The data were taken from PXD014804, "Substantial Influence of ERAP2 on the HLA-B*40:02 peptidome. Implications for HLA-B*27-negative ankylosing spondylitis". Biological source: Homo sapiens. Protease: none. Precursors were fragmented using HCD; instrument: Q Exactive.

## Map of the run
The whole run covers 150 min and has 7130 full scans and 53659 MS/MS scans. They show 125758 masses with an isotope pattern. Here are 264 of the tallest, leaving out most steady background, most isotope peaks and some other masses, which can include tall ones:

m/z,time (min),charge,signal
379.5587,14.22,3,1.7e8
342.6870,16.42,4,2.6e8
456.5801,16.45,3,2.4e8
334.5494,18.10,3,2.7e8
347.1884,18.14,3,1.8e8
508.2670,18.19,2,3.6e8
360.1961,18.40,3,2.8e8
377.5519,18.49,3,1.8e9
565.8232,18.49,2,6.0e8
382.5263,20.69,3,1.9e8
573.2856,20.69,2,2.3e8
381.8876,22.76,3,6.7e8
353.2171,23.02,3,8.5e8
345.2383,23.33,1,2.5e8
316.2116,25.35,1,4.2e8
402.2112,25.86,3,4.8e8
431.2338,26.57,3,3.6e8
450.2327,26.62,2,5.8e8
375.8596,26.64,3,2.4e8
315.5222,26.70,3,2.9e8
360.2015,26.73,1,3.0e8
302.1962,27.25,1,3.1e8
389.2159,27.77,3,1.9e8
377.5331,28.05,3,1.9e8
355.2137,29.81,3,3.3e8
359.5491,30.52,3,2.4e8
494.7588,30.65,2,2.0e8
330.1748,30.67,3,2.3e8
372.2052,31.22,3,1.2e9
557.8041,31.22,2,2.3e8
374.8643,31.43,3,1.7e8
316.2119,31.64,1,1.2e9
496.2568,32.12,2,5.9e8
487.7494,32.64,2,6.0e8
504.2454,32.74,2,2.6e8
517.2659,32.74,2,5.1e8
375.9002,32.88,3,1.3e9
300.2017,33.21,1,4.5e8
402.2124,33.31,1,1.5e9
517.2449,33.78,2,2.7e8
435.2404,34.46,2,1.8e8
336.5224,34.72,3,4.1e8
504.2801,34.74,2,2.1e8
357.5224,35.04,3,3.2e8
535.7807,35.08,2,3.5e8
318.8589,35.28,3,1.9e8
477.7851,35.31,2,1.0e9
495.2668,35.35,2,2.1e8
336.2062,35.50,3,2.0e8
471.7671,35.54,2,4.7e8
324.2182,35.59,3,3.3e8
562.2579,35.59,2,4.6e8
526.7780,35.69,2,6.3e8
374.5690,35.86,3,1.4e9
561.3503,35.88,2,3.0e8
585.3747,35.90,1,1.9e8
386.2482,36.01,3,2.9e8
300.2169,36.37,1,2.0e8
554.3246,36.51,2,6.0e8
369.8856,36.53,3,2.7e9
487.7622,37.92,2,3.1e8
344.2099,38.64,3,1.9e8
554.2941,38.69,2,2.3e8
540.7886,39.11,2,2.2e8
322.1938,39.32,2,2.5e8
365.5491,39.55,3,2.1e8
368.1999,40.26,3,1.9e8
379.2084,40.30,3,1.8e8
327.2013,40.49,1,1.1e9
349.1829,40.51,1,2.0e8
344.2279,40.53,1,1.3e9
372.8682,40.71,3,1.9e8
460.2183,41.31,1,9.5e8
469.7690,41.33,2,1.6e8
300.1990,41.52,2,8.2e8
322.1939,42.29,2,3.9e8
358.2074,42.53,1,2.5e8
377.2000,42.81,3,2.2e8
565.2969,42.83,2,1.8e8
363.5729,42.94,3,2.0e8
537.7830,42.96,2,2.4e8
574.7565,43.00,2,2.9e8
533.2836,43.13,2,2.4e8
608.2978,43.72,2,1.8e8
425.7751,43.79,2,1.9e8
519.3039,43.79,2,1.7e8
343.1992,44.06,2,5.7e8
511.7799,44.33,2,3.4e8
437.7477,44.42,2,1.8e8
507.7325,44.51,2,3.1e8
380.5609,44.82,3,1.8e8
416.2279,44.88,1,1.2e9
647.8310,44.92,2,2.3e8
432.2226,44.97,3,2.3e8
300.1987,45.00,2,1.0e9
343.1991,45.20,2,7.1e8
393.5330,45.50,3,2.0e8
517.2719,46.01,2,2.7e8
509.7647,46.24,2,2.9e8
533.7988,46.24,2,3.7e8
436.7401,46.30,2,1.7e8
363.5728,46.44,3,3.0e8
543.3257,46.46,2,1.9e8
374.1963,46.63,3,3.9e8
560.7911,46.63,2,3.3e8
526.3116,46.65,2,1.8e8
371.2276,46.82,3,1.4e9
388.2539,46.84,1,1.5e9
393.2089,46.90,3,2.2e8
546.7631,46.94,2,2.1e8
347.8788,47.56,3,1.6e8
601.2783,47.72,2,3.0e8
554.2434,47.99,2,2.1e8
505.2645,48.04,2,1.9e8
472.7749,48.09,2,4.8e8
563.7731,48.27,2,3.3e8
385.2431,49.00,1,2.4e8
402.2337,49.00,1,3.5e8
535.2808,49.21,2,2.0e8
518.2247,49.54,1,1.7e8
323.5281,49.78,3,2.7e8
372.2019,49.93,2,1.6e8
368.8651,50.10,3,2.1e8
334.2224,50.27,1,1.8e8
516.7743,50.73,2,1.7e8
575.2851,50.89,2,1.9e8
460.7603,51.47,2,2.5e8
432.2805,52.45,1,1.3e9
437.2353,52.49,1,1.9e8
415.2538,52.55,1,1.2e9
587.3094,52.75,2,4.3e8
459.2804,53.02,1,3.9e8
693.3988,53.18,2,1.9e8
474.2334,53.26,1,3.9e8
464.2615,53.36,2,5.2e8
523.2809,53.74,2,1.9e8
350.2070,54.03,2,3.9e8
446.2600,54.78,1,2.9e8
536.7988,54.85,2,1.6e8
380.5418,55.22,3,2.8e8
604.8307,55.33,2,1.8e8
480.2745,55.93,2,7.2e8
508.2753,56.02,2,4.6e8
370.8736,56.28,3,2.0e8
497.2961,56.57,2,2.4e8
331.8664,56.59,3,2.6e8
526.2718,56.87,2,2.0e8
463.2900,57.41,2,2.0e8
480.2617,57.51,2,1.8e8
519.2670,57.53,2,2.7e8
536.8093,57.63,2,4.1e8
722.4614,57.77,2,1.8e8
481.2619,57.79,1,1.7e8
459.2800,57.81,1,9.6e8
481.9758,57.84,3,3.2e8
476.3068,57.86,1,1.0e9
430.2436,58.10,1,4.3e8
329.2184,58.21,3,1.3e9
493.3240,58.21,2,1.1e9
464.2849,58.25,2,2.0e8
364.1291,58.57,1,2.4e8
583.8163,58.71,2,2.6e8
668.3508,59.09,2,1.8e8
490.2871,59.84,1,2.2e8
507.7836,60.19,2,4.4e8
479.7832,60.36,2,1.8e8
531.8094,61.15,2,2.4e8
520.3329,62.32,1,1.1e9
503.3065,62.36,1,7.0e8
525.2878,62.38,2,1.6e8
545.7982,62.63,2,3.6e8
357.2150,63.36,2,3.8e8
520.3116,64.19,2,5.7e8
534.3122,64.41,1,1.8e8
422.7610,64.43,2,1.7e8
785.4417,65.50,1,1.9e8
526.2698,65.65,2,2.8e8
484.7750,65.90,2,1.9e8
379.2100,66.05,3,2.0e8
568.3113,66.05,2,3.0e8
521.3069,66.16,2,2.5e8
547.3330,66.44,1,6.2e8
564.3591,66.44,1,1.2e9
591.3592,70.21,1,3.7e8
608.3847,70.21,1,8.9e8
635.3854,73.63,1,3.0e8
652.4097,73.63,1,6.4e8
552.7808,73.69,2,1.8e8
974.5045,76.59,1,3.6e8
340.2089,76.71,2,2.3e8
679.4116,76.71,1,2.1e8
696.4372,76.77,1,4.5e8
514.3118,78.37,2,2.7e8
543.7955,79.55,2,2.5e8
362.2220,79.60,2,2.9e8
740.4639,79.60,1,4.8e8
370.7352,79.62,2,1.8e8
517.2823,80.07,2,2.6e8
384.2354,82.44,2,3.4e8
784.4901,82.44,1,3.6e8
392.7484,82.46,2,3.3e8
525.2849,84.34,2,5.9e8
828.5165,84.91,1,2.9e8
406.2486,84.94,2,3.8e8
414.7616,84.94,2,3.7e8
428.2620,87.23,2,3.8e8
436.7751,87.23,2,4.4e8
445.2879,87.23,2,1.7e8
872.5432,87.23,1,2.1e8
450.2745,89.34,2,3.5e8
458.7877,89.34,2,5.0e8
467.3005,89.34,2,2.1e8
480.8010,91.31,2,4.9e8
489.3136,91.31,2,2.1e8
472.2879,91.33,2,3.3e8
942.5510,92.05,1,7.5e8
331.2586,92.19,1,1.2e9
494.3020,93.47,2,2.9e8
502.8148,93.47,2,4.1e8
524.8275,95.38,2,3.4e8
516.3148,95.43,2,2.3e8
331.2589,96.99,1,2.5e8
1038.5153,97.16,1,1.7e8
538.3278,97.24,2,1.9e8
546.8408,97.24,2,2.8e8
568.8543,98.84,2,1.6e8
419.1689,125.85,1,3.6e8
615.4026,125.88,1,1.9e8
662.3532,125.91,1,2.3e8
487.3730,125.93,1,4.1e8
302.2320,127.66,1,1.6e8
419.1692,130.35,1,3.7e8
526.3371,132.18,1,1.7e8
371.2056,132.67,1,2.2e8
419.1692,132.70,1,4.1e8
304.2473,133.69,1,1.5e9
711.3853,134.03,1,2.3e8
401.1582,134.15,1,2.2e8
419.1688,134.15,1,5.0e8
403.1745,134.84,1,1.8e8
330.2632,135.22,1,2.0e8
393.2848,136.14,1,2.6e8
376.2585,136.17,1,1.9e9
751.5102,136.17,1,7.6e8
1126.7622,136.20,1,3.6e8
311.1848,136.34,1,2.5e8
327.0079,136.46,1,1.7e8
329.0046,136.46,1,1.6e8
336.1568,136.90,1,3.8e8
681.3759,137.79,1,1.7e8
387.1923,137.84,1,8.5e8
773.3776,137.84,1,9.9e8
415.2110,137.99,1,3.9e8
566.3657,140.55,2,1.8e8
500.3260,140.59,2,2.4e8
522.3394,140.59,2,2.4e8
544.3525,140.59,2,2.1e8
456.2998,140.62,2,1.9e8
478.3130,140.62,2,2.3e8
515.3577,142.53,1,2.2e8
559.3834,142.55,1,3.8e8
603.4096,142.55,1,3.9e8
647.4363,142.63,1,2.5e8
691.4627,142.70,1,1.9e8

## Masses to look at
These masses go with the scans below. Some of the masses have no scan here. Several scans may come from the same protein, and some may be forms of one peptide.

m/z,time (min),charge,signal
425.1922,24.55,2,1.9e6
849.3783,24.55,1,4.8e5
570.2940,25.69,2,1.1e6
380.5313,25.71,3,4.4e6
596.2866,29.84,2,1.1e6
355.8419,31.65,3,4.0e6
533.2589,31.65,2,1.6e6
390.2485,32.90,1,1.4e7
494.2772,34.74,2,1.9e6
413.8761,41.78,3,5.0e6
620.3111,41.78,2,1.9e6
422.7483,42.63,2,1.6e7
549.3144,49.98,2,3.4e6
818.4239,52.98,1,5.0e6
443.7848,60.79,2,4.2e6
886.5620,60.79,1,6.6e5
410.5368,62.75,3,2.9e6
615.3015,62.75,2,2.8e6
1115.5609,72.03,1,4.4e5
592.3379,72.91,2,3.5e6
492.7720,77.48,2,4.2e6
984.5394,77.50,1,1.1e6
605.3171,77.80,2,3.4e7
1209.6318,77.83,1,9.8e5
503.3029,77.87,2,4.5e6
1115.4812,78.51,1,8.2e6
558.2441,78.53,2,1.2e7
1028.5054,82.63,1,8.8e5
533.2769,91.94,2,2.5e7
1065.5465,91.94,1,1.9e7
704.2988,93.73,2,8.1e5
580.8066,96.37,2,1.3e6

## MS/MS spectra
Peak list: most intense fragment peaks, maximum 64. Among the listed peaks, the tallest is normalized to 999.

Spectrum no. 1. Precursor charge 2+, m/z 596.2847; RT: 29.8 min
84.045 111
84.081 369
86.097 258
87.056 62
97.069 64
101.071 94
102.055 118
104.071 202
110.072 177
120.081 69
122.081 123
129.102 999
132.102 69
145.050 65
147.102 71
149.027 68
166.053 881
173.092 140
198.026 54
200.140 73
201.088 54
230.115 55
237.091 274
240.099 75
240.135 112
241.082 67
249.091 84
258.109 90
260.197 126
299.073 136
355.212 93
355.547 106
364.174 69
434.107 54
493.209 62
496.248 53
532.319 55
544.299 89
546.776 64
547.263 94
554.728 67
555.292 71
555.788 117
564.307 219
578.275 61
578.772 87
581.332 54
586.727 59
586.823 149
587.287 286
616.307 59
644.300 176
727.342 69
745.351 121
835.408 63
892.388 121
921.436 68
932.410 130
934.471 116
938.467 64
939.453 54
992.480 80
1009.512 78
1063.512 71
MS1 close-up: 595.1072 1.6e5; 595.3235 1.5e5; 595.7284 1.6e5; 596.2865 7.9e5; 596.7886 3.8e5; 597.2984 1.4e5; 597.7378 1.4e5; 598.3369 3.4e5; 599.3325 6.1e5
Best candidate: QEVKIENNAM[Oxidation]
Chance of being right: 0.90
Alternatives: none in contention
Protein: E3 ubiquitin-protein ligase UBR1 (UBR1, Q8IWV7)
Labelled peaks:
166.053 y1
237.091 y2
835.408 y7
934.471 y8
1063.512 y9
258.109 b2
173.092 y2-CH4SO
240.099 b2-H2O
241.082 b2-NH3
581.332 b5-NH3
938.467 b8-NH3
101.071 a1
230.115 a2
587.287 p-H2O++
84.045 imm E-H2O
84.081 imm K-NH3
86.097 imm L/I
87.056 imm N
102.055 imm E

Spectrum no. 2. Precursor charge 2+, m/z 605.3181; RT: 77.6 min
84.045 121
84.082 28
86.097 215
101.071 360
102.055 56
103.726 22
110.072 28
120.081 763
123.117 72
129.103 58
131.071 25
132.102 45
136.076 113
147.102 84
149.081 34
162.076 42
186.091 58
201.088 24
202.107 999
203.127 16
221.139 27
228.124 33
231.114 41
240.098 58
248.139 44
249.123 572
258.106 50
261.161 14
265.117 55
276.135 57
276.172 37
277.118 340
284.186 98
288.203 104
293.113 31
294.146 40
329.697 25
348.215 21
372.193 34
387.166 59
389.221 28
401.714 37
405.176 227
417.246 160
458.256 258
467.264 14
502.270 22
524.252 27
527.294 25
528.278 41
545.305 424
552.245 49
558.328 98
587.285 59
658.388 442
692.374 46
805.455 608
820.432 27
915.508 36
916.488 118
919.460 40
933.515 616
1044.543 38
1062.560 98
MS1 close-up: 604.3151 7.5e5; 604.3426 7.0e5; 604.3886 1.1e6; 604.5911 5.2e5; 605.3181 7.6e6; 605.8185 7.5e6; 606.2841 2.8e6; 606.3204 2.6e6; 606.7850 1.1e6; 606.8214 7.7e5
Best candidate: FEQFLQERI
Chance of being right: 0.99
Alternatives: none in contention
Protein: Large ribosomal subunit protein eL22 (RPL22, P35268)
Labelled peaks:
132.102 y1
288.203 y2
417.246 y3
545.305 y4
658.388 y5
329.697 y5++
805.455 y6
933.515 y7
467.264 y7++
1062.560 y8
277.118 b2
405.176 b3
552.245 b4
527.294 y4-H2O
528.278 y4-NH3
915.508 y7-H2O
916.488 y7-NH3
458.256 y7-H2O++
1044.543 y8-H2O
387.166 b3-H2O
249.123 a2
524.252 a4
248.139 int(QF-CO)
261.161 int(FL)
276.135 int(QF)
389.221 int(QFL)
84.045 imm E-H2O
86.097 imm L/I
101.071 imm Q
102.055 imm E
120.081 imm F

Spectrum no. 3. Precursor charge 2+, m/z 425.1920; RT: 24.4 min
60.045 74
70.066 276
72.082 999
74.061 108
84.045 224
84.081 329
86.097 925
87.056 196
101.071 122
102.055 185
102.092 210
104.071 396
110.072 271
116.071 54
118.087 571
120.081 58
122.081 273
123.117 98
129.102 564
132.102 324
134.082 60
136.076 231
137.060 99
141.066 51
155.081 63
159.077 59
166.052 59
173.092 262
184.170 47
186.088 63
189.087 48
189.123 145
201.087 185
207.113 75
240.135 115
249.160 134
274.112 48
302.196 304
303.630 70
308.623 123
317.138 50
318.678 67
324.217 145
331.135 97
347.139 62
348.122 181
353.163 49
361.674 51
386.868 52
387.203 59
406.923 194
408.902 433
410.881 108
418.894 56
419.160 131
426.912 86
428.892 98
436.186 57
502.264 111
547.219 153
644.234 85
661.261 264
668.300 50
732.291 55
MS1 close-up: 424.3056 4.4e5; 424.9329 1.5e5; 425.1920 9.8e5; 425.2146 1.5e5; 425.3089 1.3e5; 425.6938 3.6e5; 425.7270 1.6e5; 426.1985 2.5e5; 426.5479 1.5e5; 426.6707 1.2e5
Best candidate: AEM[Oxidation]AQNAV
Chance of being right: 0.99
Alternatives: none in contention
Protein: Catenin beta-1 (CTNNB1, P35222)
Labelled peaks:
118.087 y1
189.123 y2
502.264 y5
201.087 b2
348.122 b3
419.160 b4
547.219 b5
661.261 b6
732.291 b7
644.234 b6-NH3
668.300 b7-CH4SO
173.092 a2
347.139 int(M[Oxidation]AQ)
72.082 imm V
84.045 imm E-H2O
87.056 imm N
101.071 imm Q
102.055 imm E

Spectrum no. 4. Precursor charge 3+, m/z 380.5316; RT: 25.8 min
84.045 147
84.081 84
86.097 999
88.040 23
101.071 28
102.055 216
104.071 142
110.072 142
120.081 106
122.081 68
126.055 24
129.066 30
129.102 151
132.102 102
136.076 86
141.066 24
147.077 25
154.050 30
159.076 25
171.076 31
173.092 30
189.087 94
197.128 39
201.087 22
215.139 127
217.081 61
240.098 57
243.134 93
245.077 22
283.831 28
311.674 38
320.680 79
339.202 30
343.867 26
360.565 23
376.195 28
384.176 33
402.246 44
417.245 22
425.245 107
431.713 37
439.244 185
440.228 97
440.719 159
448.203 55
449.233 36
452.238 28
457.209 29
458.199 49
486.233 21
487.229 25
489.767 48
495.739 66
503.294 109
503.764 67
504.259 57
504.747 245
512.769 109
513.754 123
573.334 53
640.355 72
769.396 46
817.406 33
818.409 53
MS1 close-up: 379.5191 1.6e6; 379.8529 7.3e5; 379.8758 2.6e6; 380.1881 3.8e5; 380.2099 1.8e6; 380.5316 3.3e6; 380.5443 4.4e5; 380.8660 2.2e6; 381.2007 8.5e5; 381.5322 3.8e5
Best candidate: LEQEHTNRL
Chance of being right: 0.99
Alternatives: none in contention
Protein: STE20-like serine/threonine-protein kinase (SLK, Q9H2G2)
Labelled peaks:
132.102 y1
402.246 y3
503.294 y4
640.355 y5
320.680 y5++
769.396 y6
449.233 y7++
513.754 y8++
243.134 b2
504.747 b8++
311.674 y5-H2O++
376.195 y6-H2O++
440.228 y7-H2O++
440.719 y7-NH3++
495.739 b8-H2O++
215.139 a2
84.045 imm E-H2O
86.097 imm L/I
101.071 imm Q
102.055 imm E
110.072 imm H

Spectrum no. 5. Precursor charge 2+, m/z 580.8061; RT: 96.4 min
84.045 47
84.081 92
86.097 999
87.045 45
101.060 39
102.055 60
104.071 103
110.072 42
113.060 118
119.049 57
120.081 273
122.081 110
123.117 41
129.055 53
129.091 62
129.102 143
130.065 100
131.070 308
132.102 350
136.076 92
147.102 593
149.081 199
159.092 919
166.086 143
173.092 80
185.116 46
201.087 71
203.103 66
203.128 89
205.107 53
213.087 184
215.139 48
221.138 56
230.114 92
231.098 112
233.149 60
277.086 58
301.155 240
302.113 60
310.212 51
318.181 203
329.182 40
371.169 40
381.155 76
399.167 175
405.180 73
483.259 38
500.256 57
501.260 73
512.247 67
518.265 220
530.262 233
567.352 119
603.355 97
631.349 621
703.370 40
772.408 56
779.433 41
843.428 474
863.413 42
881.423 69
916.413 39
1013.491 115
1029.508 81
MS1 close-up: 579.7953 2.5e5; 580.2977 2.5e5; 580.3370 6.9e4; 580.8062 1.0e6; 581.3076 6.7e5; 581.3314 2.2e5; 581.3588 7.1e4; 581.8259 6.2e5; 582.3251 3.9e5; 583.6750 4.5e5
Best candidate: M[Oxidation]EKLIPDWL
Chance of being right: 0.99
Alternatives: none in contention
Protein: Cyclin-I (CCNI, Q14094)
Labelled peaks:
132.102 y1
318.181 y2
530.262 y4
277.086 b2
405.180 b3
518.265 b4
631.349 b5
843.428 b7
1029.508 b8
512.247 y4-H2O
213.087 b2-CH4SO
500.256 b4-H2O
567.352 b5-CH4SO
779.433 b7-CH4SO
603.355 a5
302.113 int(DW)
399.167 int(PDW)
84.045 imm E-H2O
84.081 imm K-NH3
86.097 imm L/I
102.055 imm E
159.092 imm W

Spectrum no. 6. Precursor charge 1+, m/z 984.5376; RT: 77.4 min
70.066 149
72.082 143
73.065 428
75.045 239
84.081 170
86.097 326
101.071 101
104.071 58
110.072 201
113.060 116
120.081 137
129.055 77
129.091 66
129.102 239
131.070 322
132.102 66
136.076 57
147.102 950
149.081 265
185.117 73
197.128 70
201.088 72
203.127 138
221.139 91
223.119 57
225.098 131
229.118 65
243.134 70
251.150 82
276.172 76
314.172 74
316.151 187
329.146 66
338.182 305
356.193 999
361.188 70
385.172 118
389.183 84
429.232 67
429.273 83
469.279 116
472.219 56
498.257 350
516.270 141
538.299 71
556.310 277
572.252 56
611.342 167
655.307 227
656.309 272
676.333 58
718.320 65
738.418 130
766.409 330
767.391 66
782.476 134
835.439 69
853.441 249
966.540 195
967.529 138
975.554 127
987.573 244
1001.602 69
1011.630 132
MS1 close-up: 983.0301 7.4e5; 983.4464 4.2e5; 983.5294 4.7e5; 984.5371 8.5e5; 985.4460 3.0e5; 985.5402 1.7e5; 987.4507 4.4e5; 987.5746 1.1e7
Best candidate: SDLISIHSL
Chance of being right: 0.99
Alternatives: none in contention
Protein: Lymphocyte antigen 75 (LY75, O60449)
Labelled peaks:
132.102 y1
356.193 y3
469.279 y4
556.310 y5
782.476 y7
316.151 b3
429.232 b4
516.270 b5
766.409 b7
853.441 b8
338.182 y3-H2O
538.299 y5-H2O
498.257 b5-H2O
611.342 b6-H2O
835.439 b8-H2O
738.418 a7
86.097 imm L/I
110.072 imm H

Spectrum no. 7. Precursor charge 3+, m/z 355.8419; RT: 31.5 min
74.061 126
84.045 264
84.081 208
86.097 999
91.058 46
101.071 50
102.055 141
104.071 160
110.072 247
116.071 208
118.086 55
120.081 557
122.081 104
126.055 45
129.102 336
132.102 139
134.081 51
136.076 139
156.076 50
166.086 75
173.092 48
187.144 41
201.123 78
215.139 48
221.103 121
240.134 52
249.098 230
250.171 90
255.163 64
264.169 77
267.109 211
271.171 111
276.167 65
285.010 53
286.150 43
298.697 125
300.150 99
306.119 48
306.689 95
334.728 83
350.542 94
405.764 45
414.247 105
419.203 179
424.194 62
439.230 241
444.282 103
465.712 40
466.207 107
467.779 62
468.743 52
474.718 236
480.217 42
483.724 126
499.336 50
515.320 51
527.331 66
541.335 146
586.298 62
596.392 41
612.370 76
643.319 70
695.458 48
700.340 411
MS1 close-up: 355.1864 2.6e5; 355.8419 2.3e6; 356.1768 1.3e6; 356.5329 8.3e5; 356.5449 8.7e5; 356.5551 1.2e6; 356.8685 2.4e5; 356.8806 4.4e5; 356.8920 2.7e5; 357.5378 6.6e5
Best candidate: VEHGGFYRT
Chance of being right: 0.99
Alternatives: none in contention
Protein: Cytoplasmic dynein 1 heavy chain 1 (DYNC1H1, Q14204)
Labelled peaks:
276.167 y2
439.230 y3
586.298 y4
643.319 y5
700.340 y6
419.203 y7++
483.724 y8++
480.217 b5
102.055 y1-H2O
474.718 y8-H2O++
201.123 a2
74.061 imm T
84.045 imm E-H2O
110.072 imm H
120.081 imm F
136.076 imm Y

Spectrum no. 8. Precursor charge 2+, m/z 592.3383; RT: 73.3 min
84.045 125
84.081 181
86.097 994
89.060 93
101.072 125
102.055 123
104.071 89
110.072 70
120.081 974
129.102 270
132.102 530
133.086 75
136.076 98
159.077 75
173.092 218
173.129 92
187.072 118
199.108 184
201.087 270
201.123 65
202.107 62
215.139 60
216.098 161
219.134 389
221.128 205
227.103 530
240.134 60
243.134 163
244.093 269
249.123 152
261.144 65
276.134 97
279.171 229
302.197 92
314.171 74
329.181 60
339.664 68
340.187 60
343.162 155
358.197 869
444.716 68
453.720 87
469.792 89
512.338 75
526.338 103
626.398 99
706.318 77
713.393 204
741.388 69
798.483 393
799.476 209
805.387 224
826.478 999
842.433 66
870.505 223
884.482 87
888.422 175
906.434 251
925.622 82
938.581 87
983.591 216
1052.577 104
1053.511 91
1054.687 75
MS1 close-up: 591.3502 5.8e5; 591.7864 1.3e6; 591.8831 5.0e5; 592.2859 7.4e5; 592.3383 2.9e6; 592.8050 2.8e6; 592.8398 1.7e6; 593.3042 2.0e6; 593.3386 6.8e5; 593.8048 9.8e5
Best candidate: AELATRAIPEL
Chance of being right: 0.55
Alternatives: AELATRALPEL (0.45)
Leucine and isoleucine cannot be told apart here.
Protein: Catenin beta-1 (CTNNB1, P35222) (or a close relative)
Labelled peaks (top candidate):
132.102 y1
261.144 y2
358.197 y3
799.476 y7
870.505 y8
983.591 y9
201.087 b2
314.171 b3
713.393 b7
826.478 b8
1052.577 b10
243.134 y2-H2O
340.187 y3-H2O
173.092 a2
798.483 a8
199.108 int(PE-CO)
227.103 int(PE)
84.045 imm E-H2O
86.097 imm L/I
102.055 imm E

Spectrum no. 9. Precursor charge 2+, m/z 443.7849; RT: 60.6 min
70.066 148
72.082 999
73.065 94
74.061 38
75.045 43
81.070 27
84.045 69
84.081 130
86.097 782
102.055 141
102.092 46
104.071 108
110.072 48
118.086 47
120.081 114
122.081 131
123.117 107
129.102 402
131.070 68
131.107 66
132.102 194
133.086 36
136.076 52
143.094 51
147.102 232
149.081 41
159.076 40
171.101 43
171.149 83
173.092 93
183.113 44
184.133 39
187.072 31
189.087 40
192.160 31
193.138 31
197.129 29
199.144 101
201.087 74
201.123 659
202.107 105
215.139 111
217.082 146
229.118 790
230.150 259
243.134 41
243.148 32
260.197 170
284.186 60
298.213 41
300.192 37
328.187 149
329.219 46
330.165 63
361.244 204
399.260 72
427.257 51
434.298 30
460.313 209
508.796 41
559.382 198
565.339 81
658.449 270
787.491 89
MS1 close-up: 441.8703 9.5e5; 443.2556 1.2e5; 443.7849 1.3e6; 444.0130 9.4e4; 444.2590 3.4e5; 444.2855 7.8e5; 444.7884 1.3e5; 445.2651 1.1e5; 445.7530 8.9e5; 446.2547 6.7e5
Best candidate: VEVVVTKL
Chance of being right: 0.99
Alternatives: none in contention
Protein: Lymphocyte antigen 75 (LY75, O60449)
Labelled peaks:
132.102 y1
260.197 y2
361.244 y3
460.313 y4
559.382 y5
658.449 y6
787.491 y7
229.118 b2
328.187 b3
427.257 b4
201.123 a2
300.192 a3
399.260 a4
171.149 int(VV-CO)
199.144 int(VV)
230.150 int(TK)
298.213 int(VVV)
329.219 int(VTK)
72.082 imm V
74.061 imm T
84.045 imm E-H2O
84.081 imm K-NH3
86.097 imm L/I
102.055 imm E

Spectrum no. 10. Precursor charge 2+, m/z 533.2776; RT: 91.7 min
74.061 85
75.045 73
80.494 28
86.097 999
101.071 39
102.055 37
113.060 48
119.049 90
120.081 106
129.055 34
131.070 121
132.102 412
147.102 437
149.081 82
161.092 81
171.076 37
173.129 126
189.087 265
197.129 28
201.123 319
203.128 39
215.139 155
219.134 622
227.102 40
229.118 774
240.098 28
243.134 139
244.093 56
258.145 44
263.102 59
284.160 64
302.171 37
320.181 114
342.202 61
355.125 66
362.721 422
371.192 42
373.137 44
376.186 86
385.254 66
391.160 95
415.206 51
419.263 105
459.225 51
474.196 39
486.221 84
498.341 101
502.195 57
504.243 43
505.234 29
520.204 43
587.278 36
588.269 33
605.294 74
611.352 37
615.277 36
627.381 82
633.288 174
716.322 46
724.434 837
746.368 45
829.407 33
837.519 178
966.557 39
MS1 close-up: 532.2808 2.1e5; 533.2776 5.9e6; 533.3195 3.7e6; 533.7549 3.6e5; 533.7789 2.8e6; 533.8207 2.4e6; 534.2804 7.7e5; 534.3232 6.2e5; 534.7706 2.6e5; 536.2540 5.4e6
Best candidate: IEQDFITSL
Chance of being right: 0.99
Alternatives: none in contention
Protein: Lymphocyte antigen 75 (LY75, O60449)
Labelled peaks:
132.102 y1
219.134 y2
320.181 y3
243.134 b2
371.192 b3
486.221 b4
633.288 b5
746.368 b6
201.123 y2-H2O
302.171 y3-H2O
615.277 b5-H2O
829.407 b7-H2O
215.139 a2
605.294 a5
355.125 int(EQD-H2O)
373.137 int(EQD)
376.186 int(DFI)
391.160 int(QDF)
504.243 int(QDFI)
520.204 int(EQDF)
74.061 imm T
86.097 imm L/I
101.071 imm Q
102.055 imm E
120.081 imm F

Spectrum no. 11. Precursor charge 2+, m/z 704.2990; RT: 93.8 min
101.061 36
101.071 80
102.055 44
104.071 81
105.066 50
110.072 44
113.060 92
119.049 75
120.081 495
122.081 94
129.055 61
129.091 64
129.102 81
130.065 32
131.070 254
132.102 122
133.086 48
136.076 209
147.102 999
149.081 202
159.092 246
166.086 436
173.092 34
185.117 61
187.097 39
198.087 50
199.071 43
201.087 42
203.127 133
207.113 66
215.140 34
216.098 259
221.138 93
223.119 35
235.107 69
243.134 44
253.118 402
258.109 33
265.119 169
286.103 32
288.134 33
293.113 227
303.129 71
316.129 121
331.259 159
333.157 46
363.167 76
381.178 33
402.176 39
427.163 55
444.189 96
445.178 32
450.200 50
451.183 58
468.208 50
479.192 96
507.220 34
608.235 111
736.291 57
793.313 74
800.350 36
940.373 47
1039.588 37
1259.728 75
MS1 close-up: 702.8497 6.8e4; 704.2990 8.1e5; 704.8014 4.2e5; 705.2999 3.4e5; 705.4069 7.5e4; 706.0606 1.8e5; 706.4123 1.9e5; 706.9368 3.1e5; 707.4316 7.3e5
Best candidate: YEWEQGFSQSF
Chance of being right: 0.99
Alternatives: none in contention
Protein: Catenin beta-1 (CTNNB1, P35222)
Labelled peaks:
166.086 y1
253.118 y2
381.178 y3
468.208 y4
800.350 y7
293.113 b2
479.192 b3
608.235 b4
736.291 b5
793.313 b6
940.373 b7
235.107 y2-H2O
363.167 y3-H2O
450.200 y4-H2O
451.183 y4-NH3
265.119 a2
198.087 int(SQ-H2O)
216.098 int(SQ)
258.109 int(EQ)
288.134 int(EW-CO)
303.129 int(SQS)
316.129 int(EW)
333.157 int(QGF)
444.189 int(WEQ)
101.071 imm Q
102.055 imm E
120.081 imm F
136.076 imm Y
159.092 imm W

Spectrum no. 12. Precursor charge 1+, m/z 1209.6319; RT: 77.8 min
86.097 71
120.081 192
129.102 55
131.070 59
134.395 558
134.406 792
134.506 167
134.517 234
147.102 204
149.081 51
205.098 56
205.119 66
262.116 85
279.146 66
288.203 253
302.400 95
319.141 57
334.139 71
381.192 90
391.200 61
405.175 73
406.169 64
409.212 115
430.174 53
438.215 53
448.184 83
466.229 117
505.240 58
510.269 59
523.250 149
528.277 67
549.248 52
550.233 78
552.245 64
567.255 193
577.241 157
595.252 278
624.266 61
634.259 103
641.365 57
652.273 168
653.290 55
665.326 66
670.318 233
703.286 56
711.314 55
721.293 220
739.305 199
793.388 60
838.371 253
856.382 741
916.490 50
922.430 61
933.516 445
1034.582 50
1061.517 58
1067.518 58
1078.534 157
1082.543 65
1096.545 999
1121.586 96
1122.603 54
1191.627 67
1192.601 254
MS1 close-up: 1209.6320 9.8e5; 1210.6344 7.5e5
Same neutral mass as scan 2, in a different charge state and at about the same time. Shared peaks include that scan's b3, b4, y2 and y7.
Best candidate: FEQFLQERI
Chance of being right: 0.99
Alternatives: none in contention
Protein: Large ribosomal subunit protein eL22 (RPL22, P35268)
Labelled peaks:
288.203 y2
933.516 y7
405.175 b3
552.245 b4
665.326 b5
793.388 b6
922.430 b7
1078.534 b8
528.277 y4-NH3
641.365 y5-NH3
916.490 y7-NH3
1192.601 p-NH3
86.097 imm L/I
120.081 imm F

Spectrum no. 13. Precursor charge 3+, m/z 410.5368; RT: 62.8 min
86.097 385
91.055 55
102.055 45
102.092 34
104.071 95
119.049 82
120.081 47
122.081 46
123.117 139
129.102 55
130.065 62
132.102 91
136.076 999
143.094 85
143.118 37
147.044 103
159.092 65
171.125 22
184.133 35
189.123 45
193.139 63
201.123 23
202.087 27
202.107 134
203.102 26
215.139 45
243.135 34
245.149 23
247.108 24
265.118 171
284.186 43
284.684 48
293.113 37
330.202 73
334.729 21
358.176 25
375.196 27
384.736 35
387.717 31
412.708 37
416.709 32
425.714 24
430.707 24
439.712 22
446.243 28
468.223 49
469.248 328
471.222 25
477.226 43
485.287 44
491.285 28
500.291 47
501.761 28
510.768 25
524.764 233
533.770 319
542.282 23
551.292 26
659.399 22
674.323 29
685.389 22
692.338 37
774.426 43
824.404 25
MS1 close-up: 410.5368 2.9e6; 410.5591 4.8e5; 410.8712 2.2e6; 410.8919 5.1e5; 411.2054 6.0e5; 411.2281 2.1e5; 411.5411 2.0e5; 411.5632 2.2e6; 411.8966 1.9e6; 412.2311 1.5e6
Best candidate: YEYDRKWGI
Chance of being right: 0.99
Alternatives: none in contention
Protein: Lymphocyte antigen 75 (LY75, O60449)
Labelled peaks:
132.102 y1
189.123 y2
659.399 y5
330.202 y5++
774.426 y6
387.717 y6++
469.248 y7++
533.770 y8++
293.113 b2
485.287 y4-H2O
524.764 y8-H2O++
265.118 a2
86.097 imm L/I
102.055 imm E
136.076 imm Y
159.092 imm W

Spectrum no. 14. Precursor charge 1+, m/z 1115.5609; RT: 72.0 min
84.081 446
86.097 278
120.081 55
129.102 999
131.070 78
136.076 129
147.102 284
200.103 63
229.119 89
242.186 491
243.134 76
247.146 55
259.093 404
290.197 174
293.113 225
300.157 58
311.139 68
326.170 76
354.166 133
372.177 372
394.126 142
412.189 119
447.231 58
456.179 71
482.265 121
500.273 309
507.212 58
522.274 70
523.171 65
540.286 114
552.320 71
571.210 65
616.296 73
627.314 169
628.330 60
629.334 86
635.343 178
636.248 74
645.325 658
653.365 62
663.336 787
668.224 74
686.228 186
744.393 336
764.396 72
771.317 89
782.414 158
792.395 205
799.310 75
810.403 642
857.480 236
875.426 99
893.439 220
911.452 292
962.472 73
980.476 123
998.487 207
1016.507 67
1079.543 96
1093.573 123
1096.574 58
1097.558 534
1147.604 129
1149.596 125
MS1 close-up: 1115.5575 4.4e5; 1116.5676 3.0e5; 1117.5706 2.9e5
Best candidate: EELKYFTSV
Chance of being right: 0.99
Alternatives: none in contention
Protein: Basic leucine zipper transcriptional factor ATF-like (BATF, Q16520)
Labelled peaks:
616.296 y5
744.393 y6
857.480 y7
259.093 b2
372.177 b3
500.273 b4
663.336 b5
810.403 b6
911.452 b7
998.487 b8
482.265 b4-H2O
645.325 b5-H2O
792.395 b6-H2O
893.439 b7-H2O
980.476 b8-H2O
635.343 a5
782.414 a6
1097.558 p-H2O
242.186 int(LK)
243.134 int(EL)
311.139 int(YF)
412.189 int(YFT)
540.286 int(KYFT)
552.320 int(LKYF)
84.081 imm K-NH3
86.097 imm L/I
120.081 imm F
136.076 imm Y

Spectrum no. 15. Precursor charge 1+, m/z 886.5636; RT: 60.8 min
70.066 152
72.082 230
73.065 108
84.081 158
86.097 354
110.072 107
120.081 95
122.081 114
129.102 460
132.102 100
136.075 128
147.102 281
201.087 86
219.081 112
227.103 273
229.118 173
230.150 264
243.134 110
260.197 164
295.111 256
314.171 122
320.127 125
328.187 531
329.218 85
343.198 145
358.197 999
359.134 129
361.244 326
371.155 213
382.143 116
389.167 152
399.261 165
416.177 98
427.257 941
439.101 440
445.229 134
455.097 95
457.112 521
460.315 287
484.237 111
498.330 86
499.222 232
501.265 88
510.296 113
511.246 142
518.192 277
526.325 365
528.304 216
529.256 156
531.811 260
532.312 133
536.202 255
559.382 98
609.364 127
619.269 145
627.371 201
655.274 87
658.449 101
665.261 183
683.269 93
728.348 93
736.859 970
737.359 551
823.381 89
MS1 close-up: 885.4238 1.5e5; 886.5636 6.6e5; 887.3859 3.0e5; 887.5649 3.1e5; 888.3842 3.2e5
The same neutral mass as scan 9, in a different charge state and at about the same time. Shared peaks include scan 9's b3, b4, y1, y2, y3, y4, y5 and y6.
Best candidate: VEVVVTKL
Chance of being right: 0.99
Alternatives: none in contention
Protein: Lymphocyte antigen 75 (LY75, O60449)
Labelled peaks:
132.102 y1
260.197 y2
361.244 y3
460.315 y4
559.382 y5
658.449 y6
229.118 b2
328.187 b3
427.257 b4
526.325 b5
627.371 b6
609.364 b6-H2O
399.261 a4
498.330 a5
329.218 int(VTK)
72.082 imm V
84.081 imm K-NH3
86.097 imm L/I

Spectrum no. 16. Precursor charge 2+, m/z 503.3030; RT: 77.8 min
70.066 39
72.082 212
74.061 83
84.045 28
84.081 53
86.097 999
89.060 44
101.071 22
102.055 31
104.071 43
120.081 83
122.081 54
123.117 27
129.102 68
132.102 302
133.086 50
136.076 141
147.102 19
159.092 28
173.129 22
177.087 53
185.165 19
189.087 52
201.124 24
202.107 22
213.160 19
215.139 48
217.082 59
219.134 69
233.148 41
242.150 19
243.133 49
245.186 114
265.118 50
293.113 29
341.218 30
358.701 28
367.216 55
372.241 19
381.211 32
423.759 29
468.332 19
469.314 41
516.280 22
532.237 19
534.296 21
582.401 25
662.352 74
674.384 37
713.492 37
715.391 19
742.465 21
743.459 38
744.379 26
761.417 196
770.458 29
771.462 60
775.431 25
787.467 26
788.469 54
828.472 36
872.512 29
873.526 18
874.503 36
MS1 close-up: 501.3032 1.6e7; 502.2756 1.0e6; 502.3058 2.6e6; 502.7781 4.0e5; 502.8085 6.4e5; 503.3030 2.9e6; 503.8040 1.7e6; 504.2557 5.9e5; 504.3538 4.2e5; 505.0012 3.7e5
Best candidate: YEKLQVLL
Chance of being right: 0.98
Alternatives: none in contention
Protein: Cytoplasmic dynein 1 heavy chain 1 (DYNC1H1, Q14204)
Labelled peaks:
132.102 y1
245.186 y2
713.492 y6
293.113 b2
534.296 b4
662.352 b5
761.417 b6
381.211 b6++
874.503 b7
516.280 b4-H2O
265.118 a2
185.165 int(VL-CO)
213.160 int(VL)
242.150 int(LQ)
341.218 int(LQV)
469.314 int(KLQV)
72.082 imm V
84.045 imm E-H2O
84.081 imm K-NH3
86.097 imm L/I
101.071 imm Q
102.055 imm E
136.076 imm Y

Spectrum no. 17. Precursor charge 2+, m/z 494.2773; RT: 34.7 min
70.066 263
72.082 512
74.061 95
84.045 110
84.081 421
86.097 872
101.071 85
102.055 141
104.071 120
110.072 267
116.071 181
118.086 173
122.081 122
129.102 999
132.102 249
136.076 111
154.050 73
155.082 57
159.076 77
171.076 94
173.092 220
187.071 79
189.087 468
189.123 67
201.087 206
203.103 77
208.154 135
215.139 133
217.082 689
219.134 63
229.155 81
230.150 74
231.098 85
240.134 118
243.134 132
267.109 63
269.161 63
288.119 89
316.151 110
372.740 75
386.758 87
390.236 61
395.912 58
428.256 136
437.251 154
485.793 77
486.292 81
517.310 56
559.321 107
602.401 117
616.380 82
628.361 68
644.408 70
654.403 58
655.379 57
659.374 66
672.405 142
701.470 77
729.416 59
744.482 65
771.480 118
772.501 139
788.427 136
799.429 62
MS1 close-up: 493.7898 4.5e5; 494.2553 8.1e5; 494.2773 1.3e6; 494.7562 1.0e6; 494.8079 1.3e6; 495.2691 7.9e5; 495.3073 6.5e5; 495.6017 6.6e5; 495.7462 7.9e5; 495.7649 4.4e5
Best candidate: SEVLKQNAV
Chance of being right: 0.99
Alternatives: none in contention
Protein: Methionine synthase reductase (MTRR, Q9UBK8)
Labelled peaks:
118.086 y1
189.123 y2
559.321 y5
672.405 y6
771.480 y7
217.082 b2
316.151 b3
799.429 b7
655.379 y6-NH3
189.087 a2
72.082 imm V
84.045 imm E-H2O
84.081 imm K-NH3
86.097 imm L/I
101.071 imm Q
102.055 imm E

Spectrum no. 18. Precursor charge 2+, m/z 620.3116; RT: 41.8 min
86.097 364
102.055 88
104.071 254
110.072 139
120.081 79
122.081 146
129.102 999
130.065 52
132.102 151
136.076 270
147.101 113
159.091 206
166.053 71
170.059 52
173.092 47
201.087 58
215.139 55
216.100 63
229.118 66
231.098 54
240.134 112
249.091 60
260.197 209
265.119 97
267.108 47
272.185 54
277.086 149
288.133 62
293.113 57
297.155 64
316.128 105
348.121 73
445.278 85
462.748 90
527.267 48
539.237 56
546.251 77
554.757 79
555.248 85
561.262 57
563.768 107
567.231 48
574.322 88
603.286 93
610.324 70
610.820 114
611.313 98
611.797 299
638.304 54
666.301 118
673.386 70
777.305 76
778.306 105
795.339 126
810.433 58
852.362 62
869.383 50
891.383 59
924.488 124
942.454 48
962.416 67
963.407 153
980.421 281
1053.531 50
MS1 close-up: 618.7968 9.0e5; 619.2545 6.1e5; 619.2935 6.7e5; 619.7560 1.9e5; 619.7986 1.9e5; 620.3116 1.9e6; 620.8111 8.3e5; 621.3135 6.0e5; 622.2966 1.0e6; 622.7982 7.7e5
Best candidate: WENHVEGQKL
Chance of being right: 0.99
Alternatives: none in contention
Protein: Cytoplasmic dynein 1 heavy chain 1 (DYNC1H1, Q14204)
Labelled peaks:
132.102 y1
260.197 y2
445.278 y4
574.322 y5
673.386 y6
810.433 y7
924.488 y8
462.748 y8++
1053.531 y9
527.267 y9++
316.128 b2
567.231 b4
666.301 b5
795.339 b6
852.362 b7
980.421 b8
554.757 b9++
778.306 b6-NH3
962.416 b8-H2O
963.407 b8-NH3
546.251 b9-NH3++
288.133 a2
539.237 a4
638.304 a5
611.313 p-H2O++
611.797 p-NH3++
229.118 int(VE)
86.097 imm L/I
102.055 imm E
110.072 imm H
159.091 imm W

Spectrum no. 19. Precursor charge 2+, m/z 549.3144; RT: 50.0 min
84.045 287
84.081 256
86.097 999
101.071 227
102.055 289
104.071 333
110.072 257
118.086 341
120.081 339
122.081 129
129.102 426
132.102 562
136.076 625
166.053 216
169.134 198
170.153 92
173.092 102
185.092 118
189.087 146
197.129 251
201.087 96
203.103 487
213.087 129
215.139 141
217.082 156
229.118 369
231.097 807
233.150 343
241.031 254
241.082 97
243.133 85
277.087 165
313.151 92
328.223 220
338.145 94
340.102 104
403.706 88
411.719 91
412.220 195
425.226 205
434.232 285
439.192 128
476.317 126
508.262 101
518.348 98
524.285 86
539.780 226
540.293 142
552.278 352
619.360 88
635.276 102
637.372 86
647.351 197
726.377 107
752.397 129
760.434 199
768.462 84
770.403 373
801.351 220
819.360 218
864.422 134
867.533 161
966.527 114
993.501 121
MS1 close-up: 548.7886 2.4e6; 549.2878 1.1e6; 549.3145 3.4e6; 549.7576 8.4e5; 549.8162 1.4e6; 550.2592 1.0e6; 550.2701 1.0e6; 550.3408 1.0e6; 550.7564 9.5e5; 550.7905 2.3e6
Best candidate: TEVKPNTPVL
Chance of being right: 0.99
Alternatives: none in contention
Protein: Cytoplasmic dynein 1 heavy chain 1 (DYNC1H1, Q14204)
Labelled peaks:
132.102 y1
328.223 y3
768.462 y7
867.533 y8
231.097 b2
770.403 b7
434.232 b8++
966.527 b9
213.087 b2-H2O
752.397 b7-H2O
425.226 b8-H2O++
203.103 a2
313.151 int(PNT)
412.220 int(NTPV)
84.045 imm E-H2O
84.081 imm K-NH3
86.097 imm L/I
102.055 imm E

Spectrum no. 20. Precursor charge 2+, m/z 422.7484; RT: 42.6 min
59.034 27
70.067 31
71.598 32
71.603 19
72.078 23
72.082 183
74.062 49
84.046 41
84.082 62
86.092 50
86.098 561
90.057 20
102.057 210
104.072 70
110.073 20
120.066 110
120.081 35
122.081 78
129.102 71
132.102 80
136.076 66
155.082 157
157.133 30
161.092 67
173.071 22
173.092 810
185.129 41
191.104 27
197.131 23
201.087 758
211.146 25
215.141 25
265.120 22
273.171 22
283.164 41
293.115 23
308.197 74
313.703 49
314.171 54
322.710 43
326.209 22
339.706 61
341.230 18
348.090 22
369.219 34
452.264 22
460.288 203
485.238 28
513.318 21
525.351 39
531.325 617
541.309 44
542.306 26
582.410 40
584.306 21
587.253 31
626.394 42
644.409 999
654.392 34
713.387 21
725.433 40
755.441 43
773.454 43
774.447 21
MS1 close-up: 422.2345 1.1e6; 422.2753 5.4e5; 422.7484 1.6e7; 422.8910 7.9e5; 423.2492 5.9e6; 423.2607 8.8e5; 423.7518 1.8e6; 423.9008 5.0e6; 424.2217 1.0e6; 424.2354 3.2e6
Best candidate: AELARIAT
Chance of being right: 0.90
Alternatives: none in contention
Labelled peaks:
120.066 y1
191.104 y2
460.288 y4
531.325 y5
644.409 y6
322.710 y6++
773.454 y7
201.087 b2
314.171 b3
541.309 b5
654.392 b6
725.433 b7
102.057 y1-H2O
513.318 y5-H2O
626.394 y6-H2O
313.703 y6-H2O++
755.441 y7-H2O
173.092 a2
157.133 int(LA-CO)
185.129 int(LA)
341.230 int(LAR)
86.098 imm L/I

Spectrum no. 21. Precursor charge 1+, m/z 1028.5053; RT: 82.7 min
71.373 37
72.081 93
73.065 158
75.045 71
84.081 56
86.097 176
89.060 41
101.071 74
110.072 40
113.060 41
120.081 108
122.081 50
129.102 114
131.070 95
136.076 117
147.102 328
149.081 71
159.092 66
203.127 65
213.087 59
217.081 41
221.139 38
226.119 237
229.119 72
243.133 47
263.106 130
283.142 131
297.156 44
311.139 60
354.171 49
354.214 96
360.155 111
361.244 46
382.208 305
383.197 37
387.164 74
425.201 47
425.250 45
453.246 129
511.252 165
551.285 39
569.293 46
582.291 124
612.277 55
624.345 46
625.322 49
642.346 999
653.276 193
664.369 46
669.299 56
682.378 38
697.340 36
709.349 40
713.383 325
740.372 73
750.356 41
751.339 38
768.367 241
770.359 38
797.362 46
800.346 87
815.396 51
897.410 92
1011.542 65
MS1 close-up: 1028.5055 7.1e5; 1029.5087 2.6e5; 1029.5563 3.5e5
Best candidate: WEAPQGVEL
Chance of being right: 0.99
Alternatives: none in contention
Protein: BLOC-2 complex member HPS6 (HPS6, Q86YV9)
Labelled peaks:
642.346 y6
713.383 y7
387.164 b3
612.277 b5
669.299 b6
768.367 b7
897.410 b8
243.133 y2-H2O
625.322 y6-NH3
750.356 b7-H2O
751.339 b7-NH3
740.372 a7
283.142 int(PQG)
297.156 int(APQ)
382.208 int(PQGV)
511.252 int(PQGVE)
72.081 imm V
86.097 imm L/I
101.071 imm Q
159.092 imm W

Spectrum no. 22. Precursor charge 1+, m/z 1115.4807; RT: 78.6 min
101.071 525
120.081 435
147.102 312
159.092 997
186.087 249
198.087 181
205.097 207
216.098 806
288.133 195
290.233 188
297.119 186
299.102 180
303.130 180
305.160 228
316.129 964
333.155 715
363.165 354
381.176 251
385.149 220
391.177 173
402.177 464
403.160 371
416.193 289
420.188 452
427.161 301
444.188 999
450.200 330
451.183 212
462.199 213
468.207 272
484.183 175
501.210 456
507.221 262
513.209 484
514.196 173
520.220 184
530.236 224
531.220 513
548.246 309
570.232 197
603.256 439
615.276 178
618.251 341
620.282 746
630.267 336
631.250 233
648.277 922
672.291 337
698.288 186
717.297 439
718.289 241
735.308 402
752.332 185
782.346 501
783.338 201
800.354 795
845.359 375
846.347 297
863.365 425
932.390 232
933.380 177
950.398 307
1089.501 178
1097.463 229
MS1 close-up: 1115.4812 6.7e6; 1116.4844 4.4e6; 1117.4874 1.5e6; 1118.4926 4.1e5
Compared with scan 11, the neutral mass is about 292.11 Da lighter. The peaks in common include scan 11's y3, y4 and y7. Moved by the same mass: that scan's b4 to 316.129 (b2 here), b5 to 444.188 (b3 here), b6 to 501.210 (b4 here), b7 to 648.277 (b5 here).
Best candidate: WEQGFSQSF
Chance of being right: 0.99
Alternatives: none in contention
Protein: Catenin beta-1 (CTNNB1, P35222)
Labelled peaks:
381.176 y3
468.207 y4
615.276 y5
672.291 y6
800.354 y7
316.129 b2
444.188 b3
501.210 b4
648.277 b5
735.308 b6
863.365 b7
950.398 b8
363.165 y3-H2O
450.200 y4-H2O
451.183 y4-NH3
782.346 y7-H2O
783.338 y7-NH3
484.183 b4-NH3
630.267 b5-H2O
631.250 b5-NH3
717.297 b6-H2O
718.289 b6-NH3
845.359 b7-H2O
846.347 b7-NH3
932.390 b8-H2O
933.380 b8-NH3
288.133 a2
416.193 a3
620.282 a5
1097.463 p-H2O
186.087 int(QG)
198.087 int(SQ-H2O)
205.097 int(GF)
216.098 int(SQ)
303.130 int(SQS)
333.155 int(QGF)
420.188 int(QGFS)
462.199 int(EQGF)
101.071 imm Q
120.081 imm F
159.092 imm W

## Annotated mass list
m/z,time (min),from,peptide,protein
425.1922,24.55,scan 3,AEM[Oxidation]AQNAV,CTNNB1
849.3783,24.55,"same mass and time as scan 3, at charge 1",AEM[Oxidation]AQNAV,CTNNB1
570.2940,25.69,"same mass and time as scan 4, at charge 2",LEQEHTNRL,SLK
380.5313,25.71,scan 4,LEQEHTNRL,SLK
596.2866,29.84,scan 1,QEVKIENNAM[Oxidation],UBR1
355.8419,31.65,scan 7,VEHGGFYRT,DYNC1H1
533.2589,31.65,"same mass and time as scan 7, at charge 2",VEHGGFYRT,DYNC1H1
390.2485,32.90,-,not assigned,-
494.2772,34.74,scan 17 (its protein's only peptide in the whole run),SEVLKQNAV,MTRR (rests on one peptide)
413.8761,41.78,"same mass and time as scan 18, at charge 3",WENHVEGQKL,DYNC1H1
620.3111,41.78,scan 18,WENHVEGQKL,DYNC1H1
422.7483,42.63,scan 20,AELARIAT,-
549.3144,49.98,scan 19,TEVKPNTPVL,DYNC1H1
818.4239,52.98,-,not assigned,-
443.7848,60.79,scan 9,VEVVVTKL,LY75
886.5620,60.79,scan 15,VEVVVTKL,LY75
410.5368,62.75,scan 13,YEYDRKWGI,LY75
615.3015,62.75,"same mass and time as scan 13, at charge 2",YEYDRKWGI,LY75
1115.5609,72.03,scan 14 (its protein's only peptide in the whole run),EELKYFTSV,BATF (rests on one peptide)
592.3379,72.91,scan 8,AELATRAIPEL (I or L uncertain),CTNNB1 (or a close relative)
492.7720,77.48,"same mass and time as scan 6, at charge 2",SDLISIHSL,LY75
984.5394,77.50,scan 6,SDLISIHSL,LY75
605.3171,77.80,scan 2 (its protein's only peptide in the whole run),FEQFLQERI,RPL22 (rests on one peptide)
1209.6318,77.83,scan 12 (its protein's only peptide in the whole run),FEQFLQERI,RPL22 (rests on one peptide)
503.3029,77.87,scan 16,YEKLQVLL,DYNC1H1
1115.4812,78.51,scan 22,WEQGFSQSF,CTNNB1
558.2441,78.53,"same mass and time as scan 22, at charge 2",WEQGFSQSF,CTNNB1
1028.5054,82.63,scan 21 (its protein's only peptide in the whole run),WEAPQGVEL,HPS6 (rests on one peptide)
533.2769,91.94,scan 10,IEQDFITSL,LY75
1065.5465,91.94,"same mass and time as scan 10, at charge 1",IEQDFITSL,LY75
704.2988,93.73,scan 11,YEWEQGFSQSF,CTNNB1
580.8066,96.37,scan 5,M[Oxidation]EKLIPDWL,CCNI

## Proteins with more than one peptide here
- Scans 3, 8, 11 and 22: 4 peptides of Catenin beta-1 (CTNNB1, P35222). These scans cover residues 64-74, 146-156 and 478-485 of its 781 residues. 1 of the peptides could also come from a close relative.
- Scans 6, 9, 10, 13 and 15: 4 peptides of Lymphocyte antigen 75 (LY75, O60449). These scans cover residues 200-208, 394-402, 405-412 and 994-1002 of its 1722 residues.
- Scans 7, 16, 18 and 19: 4 peptides of Cytoplasmic dynein 1 heavy chain 1 (DYNC1H1, Q14204). These scans cover residues 427-434, 673-682, 2687-2695 and 4033-4042 of its 4646 residues.